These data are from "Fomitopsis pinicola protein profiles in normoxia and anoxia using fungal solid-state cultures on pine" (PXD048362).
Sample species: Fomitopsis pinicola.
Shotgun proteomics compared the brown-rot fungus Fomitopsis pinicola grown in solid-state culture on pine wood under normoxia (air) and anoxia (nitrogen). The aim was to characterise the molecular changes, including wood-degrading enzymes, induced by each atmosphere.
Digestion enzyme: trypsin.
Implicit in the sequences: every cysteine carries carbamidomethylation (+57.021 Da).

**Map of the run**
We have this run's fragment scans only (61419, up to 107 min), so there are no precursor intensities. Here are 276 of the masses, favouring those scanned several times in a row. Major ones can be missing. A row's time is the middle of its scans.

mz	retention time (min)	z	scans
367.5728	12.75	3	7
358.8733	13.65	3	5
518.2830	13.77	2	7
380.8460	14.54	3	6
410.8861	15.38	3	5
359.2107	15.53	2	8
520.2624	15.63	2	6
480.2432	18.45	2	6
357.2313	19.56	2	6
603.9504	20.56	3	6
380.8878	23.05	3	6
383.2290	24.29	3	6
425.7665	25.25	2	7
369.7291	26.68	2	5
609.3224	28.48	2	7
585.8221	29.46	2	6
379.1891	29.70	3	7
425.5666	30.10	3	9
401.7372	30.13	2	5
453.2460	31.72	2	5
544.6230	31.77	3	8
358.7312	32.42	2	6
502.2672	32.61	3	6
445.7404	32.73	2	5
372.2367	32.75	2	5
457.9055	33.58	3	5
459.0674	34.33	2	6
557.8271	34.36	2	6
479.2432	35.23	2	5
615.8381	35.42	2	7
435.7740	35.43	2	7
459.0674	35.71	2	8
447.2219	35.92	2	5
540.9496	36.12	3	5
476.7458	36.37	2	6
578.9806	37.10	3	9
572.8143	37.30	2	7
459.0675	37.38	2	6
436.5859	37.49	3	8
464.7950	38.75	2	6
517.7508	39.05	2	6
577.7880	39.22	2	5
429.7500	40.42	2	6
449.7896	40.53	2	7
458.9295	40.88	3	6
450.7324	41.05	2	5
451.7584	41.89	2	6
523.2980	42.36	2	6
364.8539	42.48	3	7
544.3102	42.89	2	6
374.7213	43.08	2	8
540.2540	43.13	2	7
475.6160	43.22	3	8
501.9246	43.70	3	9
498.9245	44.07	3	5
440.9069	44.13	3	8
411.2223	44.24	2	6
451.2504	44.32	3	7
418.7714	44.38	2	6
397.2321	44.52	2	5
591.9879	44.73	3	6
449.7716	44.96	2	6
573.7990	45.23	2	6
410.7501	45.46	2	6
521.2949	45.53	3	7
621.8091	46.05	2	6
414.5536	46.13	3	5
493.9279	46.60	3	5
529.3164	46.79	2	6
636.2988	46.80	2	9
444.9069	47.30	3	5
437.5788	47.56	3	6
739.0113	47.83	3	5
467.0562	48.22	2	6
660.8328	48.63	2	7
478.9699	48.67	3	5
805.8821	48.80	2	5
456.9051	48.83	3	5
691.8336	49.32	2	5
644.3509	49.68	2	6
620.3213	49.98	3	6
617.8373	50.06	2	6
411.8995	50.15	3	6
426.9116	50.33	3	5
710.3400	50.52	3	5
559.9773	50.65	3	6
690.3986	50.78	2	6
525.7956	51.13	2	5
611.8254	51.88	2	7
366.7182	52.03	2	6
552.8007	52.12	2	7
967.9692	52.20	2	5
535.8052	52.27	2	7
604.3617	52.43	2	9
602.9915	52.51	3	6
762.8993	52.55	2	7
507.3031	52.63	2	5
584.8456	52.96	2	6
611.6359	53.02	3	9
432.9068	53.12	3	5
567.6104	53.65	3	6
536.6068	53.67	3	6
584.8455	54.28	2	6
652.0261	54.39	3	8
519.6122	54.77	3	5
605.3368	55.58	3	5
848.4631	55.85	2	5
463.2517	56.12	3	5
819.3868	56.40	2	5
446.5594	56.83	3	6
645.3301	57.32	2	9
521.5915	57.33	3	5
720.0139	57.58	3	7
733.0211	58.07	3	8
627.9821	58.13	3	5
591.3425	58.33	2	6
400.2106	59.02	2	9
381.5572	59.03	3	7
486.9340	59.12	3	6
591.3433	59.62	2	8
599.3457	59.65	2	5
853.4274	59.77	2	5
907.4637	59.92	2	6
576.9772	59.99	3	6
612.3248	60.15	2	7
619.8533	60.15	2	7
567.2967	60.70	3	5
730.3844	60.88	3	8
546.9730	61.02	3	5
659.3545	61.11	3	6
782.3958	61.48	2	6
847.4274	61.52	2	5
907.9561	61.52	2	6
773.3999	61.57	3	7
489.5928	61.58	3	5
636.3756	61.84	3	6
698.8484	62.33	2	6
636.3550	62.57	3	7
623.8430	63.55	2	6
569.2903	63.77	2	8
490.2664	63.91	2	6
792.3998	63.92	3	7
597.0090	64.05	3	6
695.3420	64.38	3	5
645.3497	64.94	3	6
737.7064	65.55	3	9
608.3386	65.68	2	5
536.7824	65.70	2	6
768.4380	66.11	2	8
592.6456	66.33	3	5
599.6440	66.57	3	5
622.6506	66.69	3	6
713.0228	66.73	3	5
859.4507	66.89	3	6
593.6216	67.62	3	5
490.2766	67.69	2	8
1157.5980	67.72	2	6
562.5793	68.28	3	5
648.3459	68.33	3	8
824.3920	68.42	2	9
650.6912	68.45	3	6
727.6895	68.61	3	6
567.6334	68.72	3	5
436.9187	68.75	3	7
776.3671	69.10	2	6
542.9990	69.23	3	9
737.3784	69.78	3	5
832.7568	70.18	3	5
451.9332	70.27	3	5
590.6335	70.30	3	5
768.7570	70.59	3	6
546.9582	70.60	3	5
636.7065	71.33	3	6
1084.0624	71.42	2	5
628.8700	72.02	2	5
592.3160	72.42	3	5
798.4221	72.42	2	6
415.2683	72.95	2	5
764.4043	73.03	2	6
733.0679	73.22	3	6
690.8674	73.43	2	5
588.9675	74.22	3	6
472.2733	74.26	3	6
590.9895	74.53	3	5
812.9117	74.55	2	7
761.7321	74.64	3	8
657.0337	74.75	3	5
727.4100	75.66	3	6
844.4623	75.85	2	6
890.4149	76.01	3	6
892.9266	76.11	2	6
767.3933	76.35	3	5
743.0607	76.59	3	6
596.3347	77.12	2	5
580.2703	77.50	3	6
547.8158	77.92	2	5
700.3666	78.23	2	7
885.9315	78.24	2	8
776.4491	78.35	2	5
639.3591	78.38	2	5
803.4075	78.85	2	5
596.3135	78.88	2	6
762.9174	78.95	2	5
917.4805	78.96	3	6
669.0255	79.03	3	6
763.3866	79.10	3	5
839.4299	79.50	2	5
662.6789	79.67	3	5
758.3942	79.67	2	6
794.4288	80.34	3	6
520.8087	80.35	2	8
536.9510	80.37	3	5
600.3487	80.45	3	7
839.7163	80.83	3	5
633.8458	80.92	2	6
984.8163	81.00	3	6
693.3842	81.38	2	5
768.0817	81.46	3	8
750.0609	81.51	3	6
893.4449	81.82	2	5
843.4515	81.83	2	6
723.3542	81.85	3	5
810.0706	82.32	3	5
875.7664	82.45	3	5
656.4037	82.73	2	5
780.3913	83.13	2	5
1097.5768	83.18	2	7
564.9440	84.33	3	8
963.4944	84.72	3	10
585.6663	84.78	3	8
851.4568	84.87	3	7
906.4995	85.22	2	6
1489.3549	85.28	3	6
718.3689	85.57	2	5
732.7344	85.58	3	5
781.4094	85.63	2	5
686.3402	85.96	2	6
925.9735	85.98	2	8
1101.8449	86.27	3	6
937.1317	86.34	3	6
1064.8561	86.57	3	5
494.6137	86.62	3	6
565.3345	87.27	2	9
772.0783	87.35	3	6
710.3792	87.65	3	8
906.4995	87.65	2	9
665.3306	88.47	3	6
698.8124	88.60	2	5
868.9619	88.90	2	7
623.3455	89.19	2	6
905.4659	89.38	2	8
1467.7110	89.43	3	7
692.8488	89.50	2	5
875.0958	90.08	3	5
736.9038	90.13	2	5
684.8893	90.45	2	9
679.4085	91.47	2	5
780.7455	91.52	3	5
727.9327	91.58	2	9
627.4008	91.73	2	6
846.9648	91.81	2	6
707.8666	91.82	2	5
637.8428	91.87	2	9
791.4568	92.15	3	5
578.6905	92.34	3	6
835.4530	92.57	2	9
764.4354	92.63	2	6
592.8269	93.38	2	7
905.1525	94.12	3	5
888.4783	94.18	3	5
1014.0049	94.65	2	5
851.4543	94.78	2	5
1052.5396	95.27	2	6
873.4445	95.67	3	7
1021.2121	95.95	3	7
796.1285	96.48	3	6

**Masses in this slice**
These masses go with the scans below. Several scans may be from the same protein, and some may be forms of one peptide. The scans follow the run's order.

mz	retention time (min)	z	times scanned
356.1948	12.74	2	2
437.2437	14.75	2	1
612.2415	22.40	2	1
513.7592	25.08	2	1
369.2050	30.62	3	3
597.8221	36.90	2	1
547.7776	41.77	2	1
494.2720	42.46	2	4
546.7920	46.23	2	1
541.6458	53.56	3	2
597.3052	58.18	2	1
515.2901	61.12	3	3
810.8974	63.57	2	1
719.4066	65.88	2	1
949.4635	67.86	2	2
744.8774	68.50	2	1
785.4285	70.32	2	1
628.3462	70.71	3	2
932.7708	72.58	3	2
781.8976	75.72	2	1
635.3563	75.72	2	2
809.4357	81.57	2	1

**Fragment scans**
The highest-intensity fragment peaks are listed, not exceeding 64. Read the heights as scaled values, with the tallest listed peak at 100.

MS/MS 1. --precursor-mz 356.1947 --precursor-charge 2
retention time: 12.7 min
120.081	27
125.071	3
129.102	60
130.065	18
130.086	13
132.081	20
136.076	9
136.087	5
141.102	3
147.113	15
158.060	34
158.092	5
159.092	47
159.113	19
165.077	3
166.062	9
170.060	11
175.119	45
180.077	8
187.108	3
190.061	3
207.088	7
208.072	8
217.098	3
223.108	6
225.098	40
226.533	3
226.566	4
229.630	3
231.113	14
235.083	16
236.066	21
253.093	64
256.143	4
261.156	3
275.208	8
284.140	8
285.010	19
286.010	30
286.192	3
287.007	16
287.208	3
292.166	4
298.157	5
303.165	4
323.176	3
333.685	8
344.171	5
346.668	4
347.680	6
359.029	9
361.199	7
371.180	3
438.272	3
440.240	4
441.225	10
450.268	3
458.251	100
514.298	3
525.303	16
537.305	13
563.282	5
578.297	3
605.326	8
Proposed sequence: none found

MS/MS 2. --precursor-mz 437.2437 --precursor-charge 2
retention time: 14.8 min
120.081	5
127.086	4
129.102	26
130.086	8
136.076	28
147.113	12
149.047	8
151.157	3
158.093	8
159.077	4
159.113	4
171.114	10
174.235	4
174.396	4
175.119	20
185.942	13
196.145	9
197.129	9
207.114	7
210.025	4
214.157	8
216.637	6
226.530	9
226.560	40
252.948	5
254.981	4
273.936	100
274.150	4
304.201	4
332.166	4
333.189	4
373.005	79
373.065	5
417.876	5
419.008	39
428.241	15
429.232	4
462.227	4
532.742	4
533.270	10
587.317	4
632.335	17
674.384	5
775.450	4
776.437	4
Proposed sequence: QIVAESAR
Est. probability: 85%
Not ruled out: none of these (prob. 15%)
Assignments: {"y1+": 175.119, "y3+": 333.189, "y4+": 462.227, "y5+": 533.270, "y6+": 632.335, "y1-NH3+": 158.093, "a2+": 214.157, "parent-H2O++": 428.241}

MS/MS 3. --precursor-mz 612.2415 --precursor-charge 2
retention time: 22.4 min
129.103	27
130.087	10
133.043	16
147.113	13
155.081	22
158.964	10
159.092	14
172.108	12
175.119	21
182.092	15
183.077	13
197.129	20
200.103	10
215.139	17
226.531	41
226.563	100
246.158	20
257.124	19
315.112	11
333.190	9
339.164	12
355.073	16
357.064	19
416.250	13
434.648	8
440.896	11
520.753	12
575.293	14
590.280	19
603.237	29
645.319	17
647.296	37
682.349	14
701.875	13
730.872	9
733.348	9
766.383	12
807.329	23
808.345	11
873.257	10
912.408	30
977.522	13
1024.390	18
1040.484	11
Proposed sequence: QAGCCGPCWK
Est. probability: 99%
Assignments: {"y1+": 147.113, "y2+": 333.190, "y4+": 590.280, "y5+": 647.296, "y6+": 807.329, "y8+": 1024.390, "b2+": 200.103, "b3+": 257.124, "y1-H2O+": 129.103, "y1-NH3+": 130.087, "b2-H2O+": 182.092, "b2-NH3+": 183.077, "a2+": 172.108, "parent-H2O++": 603.237, "int CGP": 315.112, "C(cam) immonium": 133.043, "W immonium": 159.092}

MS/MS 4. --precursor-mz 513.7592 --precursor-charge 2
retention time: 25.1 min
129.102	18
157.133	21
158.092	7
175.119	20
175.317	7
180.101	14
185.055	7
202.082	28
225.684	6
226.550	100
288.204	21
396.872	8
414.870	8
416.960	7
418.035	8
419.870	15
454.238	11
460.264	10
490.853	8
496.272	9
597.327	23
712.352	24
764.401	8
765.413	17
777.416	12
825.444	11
Proposed sequence: SNIDHWVR
Est. probability: 99%
Assignments: {"y1+": 175.119, "y3+": 460.264, "y4+": 597.327, "y5+": 712.352, "y6+": 825.444, "b2+": 202.082, "y1-NH3+": 158.092, "b2-NH3+": 185.055}

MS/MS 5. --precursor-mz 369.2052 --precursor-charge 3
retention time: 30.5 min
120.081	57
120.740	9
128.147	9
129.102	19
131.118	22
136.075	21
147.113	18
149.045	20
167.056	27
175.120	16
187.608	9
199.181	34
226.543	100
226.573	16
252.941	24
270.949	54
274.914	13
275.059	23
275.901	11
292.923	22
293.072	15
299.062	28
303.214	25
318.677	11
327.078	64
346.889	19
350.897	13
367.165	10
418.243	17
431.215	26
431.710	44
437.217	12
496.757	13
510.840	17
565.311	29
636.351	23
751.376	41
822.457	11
Proposed sequence: LLQDAFDRK
Est. probability: 99%
Assignments: {"y1+": 147.113, "y2+": 303.214, "y3+": 418.243, "y4+": 565.311, "y5+": 636.351, "y5++": 318.677, "y6+": 751.376, "y8++": 496.757, "y1-H2O+": 129.102, "y7-H2O++": 431.215, "y7-NH3++": 431.710, "a2+": 199.181, "F immonium": 120.081}

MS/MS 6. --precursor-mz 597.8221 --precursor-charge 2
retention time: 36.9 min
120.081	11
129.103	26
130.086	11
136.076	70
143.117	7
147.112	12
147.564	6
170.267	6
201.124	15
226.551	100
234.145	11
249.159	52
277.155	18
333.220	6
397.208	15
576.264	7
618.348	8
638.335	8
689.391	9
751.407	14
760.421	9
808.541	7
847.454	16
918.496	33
Proposed sequence: LYASAAGDSIVK
Est. probability: 99%
Assignments: {"y1+": 147.112, "y6+": 618.348, "y7+": 689.391, "y8+": 760.421, "y9+": 847.454, "y10+": 918.496, "b2+": 277.155, "y1-H2O+": 129.103, "y1-NH3+": 130.086, "a2+": 249.159, "int SI": 201.124, "Y immonium": 136.076}

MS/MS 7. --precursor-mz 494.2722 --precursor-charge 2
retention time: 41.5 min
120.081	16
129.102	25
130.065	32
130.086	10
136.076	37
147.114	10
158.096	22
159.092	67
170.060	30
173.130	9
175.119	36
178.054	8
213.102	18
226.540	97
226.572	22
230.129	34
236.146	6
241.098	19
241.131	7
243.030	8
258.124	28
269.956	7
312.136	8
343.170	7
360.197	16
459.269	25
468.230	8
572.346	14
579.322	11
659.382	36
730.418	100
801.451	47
Proposed sequence: WAASLVANR
Est. probability: 99%
Assignments: {"y1+": 175.119, "y3+": 360.197, "y4+": 459.269, "y5+": 572.346, "y6+": 659.382, "y7+": 730.418, "y8+": 801.451, "b2+": 258.124, "y1-NH3+": 158.096, "y3-NH3+": 343.170, "a2+": 230.129, "W immonium": 159.092}

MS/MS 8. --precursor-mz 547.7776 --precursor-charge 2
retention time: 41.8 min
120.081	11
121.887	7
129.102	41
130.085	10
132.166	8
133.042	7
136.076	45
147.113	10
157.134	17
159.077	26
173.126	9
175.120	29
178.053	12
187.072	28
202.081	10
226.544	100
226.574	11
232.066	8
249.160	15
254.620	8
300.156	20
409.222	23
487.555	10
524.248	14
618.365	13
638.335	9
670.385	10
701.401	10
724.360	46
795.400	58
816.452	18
Proposed sequence: GEIASIDAYR
Est. probability: 99%
Assignments: {"y1+": 175.120, "y3+": 409.222, "y4+": 524.248, "y6+": 724.360, "y7+": 795.400, "b2+": 187.072, "b3+": 300.156, "a2+": 159.077, "Y immonium": 136.076}

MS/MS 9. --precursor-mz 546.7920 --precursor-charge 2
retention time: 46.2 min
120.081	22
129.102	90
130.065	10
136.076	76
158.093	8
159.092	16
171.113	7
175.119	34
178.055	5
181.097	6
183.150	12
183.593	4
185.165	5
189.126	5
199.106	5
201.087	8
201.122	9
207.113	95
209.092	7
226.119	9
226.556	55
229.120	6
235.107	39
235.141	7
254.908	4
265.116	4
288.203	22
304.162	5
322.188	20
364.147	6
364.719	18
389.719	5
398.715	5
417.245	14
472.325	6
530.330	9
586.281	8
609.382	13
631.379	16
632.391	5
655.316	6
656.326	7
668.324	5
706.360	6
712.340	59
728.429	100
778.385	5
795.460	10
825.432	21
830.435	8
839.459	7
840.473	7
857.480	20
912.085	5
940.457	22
Proposed sequence: AYEPTIEIR isolated at M+1
Est. probability: 99%
Assignments: {"y1+": 175.119, "y2+": 288.203, "y3+": 417.245, "y4+": 530.330, "y5+": 631.379, "y6+": 728.429, "y6++": 364.719, "y7+": 857.480, "b2+": 235.107, "b3+": 364.147, "y1-NH3+": 158.093, "y7-H2O+": 839.459, "a2+": 207.113, "int PT-CO": 171.113, "int PT-H2O": 181.097, "int PT": 199.106, "Y immonium": 136.076}

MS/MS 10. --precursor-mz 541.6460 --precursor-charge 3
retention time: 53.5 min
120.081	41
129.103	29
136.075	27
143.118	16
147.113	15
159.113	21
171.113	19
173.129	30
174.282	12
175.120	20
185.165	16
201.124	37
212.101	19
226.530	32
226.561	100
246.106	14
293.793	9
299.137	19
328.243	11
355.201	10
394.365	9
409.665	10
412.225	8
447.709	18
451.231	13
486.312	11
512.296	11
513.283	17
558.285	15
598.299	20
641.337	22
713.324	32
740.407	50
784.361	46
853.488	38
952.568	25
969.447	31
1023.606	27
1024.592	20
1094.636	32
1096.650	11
Proposed sequence: LSGTAVAAVLVQTGHAK
Est. probability: 99%
Assignments: {"y1+": 147.113, "y4+": 412.225, "y5+": 513.283, "y6+": 641.337, "y7+": 740.407, "y8+": 853.488, "y9+": 952.568, "y10+": 1023.606, "y10++": 512.296, "y11+": 1094.636, "b2+": 201.124, "y1-H2O+": 129.103, "a2+": 173.129}
Likely co-fragmented peptide: LGQADFFER, charge 2, m/z 541.77; its peaks: b2+ 171.113, y1+ 175.120, y3+ 451.231, y4+ 598.299, y5+ 713.324, y6+ 784.361, y8+ 969.447

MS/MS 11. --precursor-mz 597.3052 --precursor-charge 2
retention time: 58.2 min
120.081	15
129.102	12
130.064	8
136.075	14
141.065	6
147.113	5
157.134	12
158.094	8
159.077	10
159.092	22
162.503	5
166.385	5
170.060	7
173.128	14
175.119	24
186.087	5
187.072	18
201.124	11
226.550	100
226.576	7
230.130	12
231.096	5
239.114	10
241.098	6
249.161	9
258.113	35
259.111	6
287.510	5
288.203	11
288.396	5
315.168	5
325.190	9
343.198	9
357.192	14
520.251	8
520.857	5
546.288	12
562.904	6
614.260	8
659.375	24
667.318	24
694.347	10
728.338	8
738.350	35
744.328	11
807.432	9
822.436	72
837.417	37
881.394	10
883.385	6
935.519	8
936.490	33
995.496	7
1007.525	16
Proposed sequence: WAVVAFSGNSR
Est. probability: 99%
Assignments: {"y1+": 175.119, "y5+": 520.251, "y6+": 667.318, "y7+": 738.350, "y8+": 837.417, "y9+": 936.490, "y10+": 1007.525, "b3+": 357.192, "y1-NH3+": 158.094, "a2+": 230.130, "F immonium": 120.081, "W immonium": 159.092}
Likely co-fragmented peptide: ADAIYIEEIR, charge 2, m/z 596.81; its peaks: b2+ 187.072, y2+ 288.203, y4+ 546.288, y5+ 659.375, y6+ 822.436, y7+ 935.519

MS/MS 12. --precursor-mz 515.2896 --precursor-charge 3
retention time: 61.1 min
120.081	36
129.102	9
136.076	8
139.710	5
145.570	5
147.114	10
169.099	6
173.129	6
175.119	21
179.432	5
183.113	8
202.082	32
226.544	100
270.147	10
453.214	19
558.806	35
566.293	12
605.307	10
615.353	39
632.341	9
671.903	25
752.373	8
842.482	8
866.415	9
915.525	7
Proposed sequence: SNILSLAGITGGERR
Est. probability: 90%
Assignments: {"y1+": 175.119, "y11++": 558.806, "y12++": 615.353, "b2+": 202.082}

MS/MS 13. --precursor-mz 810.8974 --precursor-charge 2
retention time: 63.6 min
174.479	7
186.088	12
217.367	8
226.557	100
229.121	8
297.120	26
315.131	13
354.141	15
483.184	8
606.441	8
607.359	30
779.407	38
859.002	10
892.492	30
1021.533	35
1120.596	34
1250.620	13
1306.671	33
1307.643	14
Proposed sequence: EGQGEVEIGDVGYLR
Est. probability: 90%
Assignments: {"y5+": 607.359, "y7+": 779.407, "y8+": 892.492, "y9+": 1021.533, "y10+": 1120.596, "y12+": 1306.671, "b3+": 315.131, "b3-H2O+": 297.120, "b4-H2O+": 354.141, "b5-H2O+": 483.184, "int GQ": 186.088, "int EV": 229.121}

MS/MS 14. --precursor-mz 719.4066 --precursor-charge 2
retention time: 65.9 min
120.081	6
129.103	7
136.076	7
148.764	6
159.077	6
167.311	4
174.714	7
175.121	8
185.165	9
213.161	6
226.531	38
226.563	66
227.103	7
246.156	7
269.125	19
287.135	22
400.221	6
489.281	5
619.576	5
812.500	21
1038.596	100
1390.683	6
Proposed sequence: ASQLPEPIILGGSR
Est. probability: 90%
Assignments: {"y1+": 175.121, "y5+": 489.281, "y8+": 812.500, "y10+": 1038.596, "b2+": 159.077, "b3+": 287.135, "b4+": 400.221, "b3-H2O+": 269.125, "int PE": 227.103}

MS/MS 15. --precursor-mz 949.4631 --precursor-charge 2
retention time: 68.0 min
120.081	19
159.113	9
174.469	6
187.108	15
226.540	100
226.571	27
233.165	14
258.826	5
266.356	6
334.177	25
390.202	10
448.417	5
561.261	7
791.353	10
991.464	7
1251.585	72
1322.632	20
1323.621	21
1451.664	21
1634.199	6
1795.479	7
Proposed sequence: SVFIEAPYTVETGEAER
Est. probability: 99%
Assignments: {"y5+": 561.261, "y7+": 791.353, "y9+": 991.464, "y11+": 1251.585, "y12+": 1322.632, "y13+": 1451.664, "b2+": 187.108, "b3+": 334.177, "a2+": 159.113, "int FIE": 390.202, "F immonium": 120.081}

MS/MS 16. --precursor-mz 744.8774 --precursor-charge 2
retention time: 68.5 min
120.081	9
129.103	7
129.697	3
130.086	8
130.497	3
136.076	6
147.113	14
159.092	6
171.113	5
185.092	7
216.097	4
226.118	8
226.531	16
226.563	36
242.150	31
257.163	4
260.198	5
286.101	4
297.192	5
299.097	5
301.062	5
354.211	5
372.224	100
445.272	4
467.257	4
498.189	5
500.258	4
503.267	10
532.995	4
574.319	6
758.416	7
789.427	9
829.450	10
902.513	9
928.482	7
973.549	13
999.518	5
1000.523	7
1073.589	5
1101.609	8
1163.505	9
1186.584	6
Proposed sequence: DGSGAGAALCALQAVK
Est. probability: 90%
Assignments: {"y1+": 147.113, "y7+": 789.427, "y8+": 902.513, "y9+": 973.549, "y11+": 1101.609, "y1-H2O+": 129.103, "y1-NH3+": 130.086, "b4-H2O+": 299.097, "b7-H2O+": 498.189}

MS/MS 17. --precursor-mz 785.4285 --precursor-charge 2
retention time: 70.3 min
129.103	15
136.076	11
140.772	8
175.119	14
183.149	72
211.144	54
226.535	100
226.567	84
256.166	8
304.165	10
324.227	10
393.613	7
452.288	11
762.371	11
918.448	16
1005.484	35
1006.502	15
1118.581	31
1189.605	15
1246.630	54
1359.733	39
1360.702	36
Proposed sequence: PIIGALSGVSIEEER
Est. probability: 99%
Assignments: {"y1+": 175.119, "y2+": 304.165, "y6+": 762.371, "y8+": 918.448, "y9+": 1005.484, "y10+": 1118.581, "y11+": 1189.605, "y12+": 1246.630, "y13+": 1359.733, "b2+": 211.144, "b3+": 324.227, "b5+": 452.288, "a2+": 183.149}

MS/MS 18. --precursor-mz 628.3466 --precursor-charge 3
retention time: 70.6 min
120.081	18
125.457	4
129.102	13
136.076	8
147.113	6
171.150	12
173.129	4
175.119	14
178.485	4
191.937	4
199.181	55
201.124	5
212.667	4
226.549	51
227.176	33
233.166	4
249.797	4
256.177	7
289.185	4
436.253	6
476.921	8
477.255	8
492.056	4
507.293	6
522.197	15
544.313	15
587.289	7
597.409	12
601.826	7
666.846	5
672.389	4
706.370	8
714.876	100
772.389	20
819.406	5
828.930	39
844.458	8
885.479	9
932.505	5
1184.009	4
Proposed sequence: LLLDPEDVSLRDAATVR
Est. probability: 90%
Assignments: {"y1+": 175.119, "y10++": 544.313, "y11++": 601.826, "y13++": 714.876, "y14++": 772.389, "y15++": 828.930, "y16++": 885.479, "b2+": 227.176, "y2-H2O+": 256.177, "y13-NH3++": 706.370, "a2+": 199.181, "int SL-CO": 173.129, "int SL": 201.124}

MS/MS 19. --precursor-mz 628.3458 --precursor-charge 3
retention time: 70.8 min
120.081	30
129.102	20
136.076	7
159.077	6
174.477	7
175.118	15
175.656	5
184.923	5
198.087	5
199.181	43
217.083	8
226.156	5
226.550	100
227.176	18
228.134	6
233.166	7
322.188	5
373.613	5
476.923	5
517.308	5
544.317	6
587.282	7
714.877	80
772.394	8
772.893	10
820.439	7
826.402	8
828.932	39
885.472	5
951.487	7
The same precursor as scan 18 and at about the same time. Recurring here: scan 18's b2+, y1+, y10++, y13++, y14++, y15++ and y16++.
Proposed sequence: LLLDPEDVSLRDAATVR
Est. probability: 90%
Assignments: {"y1+": 175.118, "y5+": 517.308, "y10++": 544.317, "y13++": 714.877, "y14++": 772.394, "y15++": 828.932, "y16++": 885.472, "b2+": 227.176, "a2+": 199.181, "y14++ isotope": 772.893}

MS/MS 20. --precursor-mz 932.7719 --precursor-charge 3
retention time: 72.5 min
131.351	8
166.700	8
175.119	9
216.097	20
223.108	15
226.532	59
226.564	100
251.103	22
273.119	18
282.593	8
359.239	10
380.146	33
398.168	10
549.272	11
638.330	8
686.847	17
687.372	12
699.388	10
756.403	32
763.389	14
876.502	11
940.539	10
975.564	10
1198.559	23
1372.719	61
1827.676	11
Proposed sequence: TNGQPDWQNSHFTDVEALGPQDLAR
Est. probability: 90%
Assignments: {"y1+": 175.119, "y3+": 359.239, "y6+": 699.388, "y7+": 756.403, "y9+": 940.539, "y21++": 1198.559, "b2+": 216.097, "b3+": 273.119, "int GQPD": 398.168}

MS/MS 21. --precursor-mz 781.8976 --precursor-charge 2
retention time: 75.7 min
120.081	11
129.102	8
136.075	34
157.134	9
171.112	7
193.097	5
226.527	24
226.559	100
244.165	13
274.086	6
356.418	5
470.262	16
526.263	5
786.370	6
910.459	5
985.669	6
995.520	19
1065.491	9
Proposed sequence: LAYGYPLWEPEPK
Est. probability: 90%
Assignments: {"y2+": 244.165, "y4+": 470.262, "y8+": 995.520, "y1-H2O+": 129.102, "a2+": 157.134, "int PLWE": 526.263, "Y immonium": 136.075}

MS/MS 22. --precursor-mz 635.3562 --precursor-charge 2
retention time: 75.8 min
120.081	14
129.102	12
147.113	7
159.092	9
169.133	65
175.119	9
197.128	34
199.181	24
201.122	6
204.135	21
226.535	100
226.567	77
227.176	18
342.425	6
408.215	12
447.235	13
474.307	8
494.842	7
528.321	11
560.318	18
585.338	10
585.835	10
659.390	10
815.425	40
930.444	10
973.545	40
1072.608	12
Against scan 19, the neutral mass is about 613.32 Da lighter. Recurring here: that scan's b2+ and y1+. Moved by the same mass, divided by the ion's charge: scan 19's y13++ to 408.215 (y7++ here).
Proposed sequence: LLLDPEDVSLR
Est. probability: 99%
Assignments: {"y1+": 175.119, "y4+": 474.307, "y7+": 815.425, "y7++": 408.215, "y8+": 930.444, "b2+": 227.176, "a2+": 199.181}
Likely co-fragmented peptide: VPVSNLVLGWGK, charge 2, m/z 634.87; its peaks: y1+ 147.113, b2+ 197.128, y2+ 204.135, y4+ 447.235, y5+ 560.318, y6+ 659.390, y9+ 973.545, y10+ 1072.608

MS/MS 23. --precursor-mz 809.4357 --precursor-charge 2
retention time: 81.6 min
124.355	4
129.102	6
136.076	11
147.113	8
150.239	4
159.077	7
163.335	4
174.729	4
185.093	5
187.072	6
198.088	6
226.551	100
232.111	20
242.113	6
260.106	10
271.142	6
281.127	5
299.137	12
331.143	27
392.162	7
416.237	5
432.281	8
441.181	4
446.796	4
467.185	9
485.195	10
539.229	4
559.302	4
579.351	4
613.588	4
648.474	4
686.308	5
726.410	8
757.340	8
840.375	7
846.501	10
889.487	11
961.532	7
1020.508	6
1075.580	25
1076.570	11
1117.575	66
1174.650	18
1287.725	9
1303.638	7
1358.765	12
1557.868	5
Proposed sequence: CVALVNDTVGTLLSR
Est. probability: 90%
Assignments: {"y8+": 846.501, "y9+": 961.532, "y10+": 1075.580, "y11+": 1174.650, "y12+": 1287.725, "y13+": 1358.765, "b2+": 260.106, "b3+": 331.143, "a2+": 232.111}
Likely co-fragmented peptide: GGTTGEPMYFFATIK, charge 2, m/z 810.39; its peaks: y1+ 147.113, y4+ 432.281, y5+ 579.351, y7+ 889.487, y9+ 1117.575, y11+ 1303.638

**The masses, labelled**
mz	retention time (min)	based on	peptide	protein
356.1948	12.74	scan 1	unknown	-
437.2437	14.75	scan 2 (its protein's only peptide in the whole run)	QIVAESAR	RNB domain-containing protein (S8F2V0) (rests on one peptide)
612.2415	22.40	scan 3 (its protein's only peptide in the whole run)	QAGCCGPCWK	Uncharacterized protein (S8EE07) (rests on one peptide)
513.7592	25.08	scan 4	SNIDHWVR	Uncharacterized protein (S8E7H3)
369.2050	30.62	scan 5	LLQDAFDRK	Phosphotransferase (S8FY32)
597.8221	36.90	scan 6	LYASAAGDSIVK	Uncharacterized protein (S8E7H3)
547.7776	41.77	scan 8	GEIASIDAYR	Structural maintenance of chromosomes protein (A0A165RQL8)
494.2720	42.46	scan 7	WAASLVANR	Phosphotransferase (S8FY32)
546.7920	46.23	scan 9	AYEPTIEIR isolated at M+1	COP9 signalosome complex subunit 6 (S8FBV7)
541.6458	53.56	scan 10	LSGTAVAAVLVQTGHAK	Phosphotransferase (S8FY32)
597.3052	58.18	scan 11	WAVVAFSGNSR	Uncharacterized protein (S8E7H3)
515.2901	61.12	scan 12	SNILSLAGITGGERR	Uncharacterized protein (S8E7H3)
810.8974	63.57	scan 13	EGQGEVEIGDVGYLR	Uncharacterized protein (S8E7H3)
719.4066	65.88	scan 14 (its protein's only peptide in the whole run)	ASQLPEPIILGGSR	Aromatic amino acid beta-eliminating lyase/threonine aldolase domain-containing protein (S8E2X6) (rests on one peptide)
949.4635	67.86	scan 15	SVFIEAPYTVETGEAER	COP9 signalosome complex subunit 6 (S8FBV7)
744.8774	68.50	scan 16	DGSGAGAALCALQAVK	Phosphotransferase (S8FY32)
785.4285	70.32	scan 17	PIIGALSGVSIEEER	Phosphotransferase (S8FY32)
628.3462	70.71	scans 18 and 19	LLLDPEDVSLRDAATVR	Phosphotransferase (S8FY32)
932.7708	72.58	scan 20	TNGQPDWQNSHFTDVEALGPQDLAR	Phosphotransferase (S8FY32)
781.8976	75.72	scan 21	LAYGYPLWEPEPK	Uncharacterized protein (S8E7H3)
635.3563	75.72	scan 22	LLLDPEDVSLR	Phosphotransferase (S8FY32)
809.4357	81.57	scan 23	CVALVNDTVGTLLSR	Phosphotransferase (S8FY32)

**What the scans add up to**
- Scans 4, 6, 11, 12, 13 and 21: 6 peptides of Uncharacterized protein (FOMPIDRAFT_1050779, S8E7H3, Fomitopsis schrenkii). These scans cover residues 17-44, 151-158, 185-195, 489-503 and 601-612 of its 834 residues.
- Scans 5, 7, 10, 16, 17, 18, 19, 20, 22 and 23: 9 peptides of Phosphotransferase (FOMPIDRAFT_1022483, S8FY32, Fomitopsis schrenkii). These scans cover residues 2-16, 198-206, 212-226, 372-396, 408-433, 437-453 and 507-522 of its 525 residues.
- Scans 9 and 15: 2 peptides of COP9 signalosome complex subunit 6 (FOMPIDRAFT_1024332, S8FBV7, Fomitopsis schrenkii). These scans cover residues 156-164 and 170-186 of its 336 residues.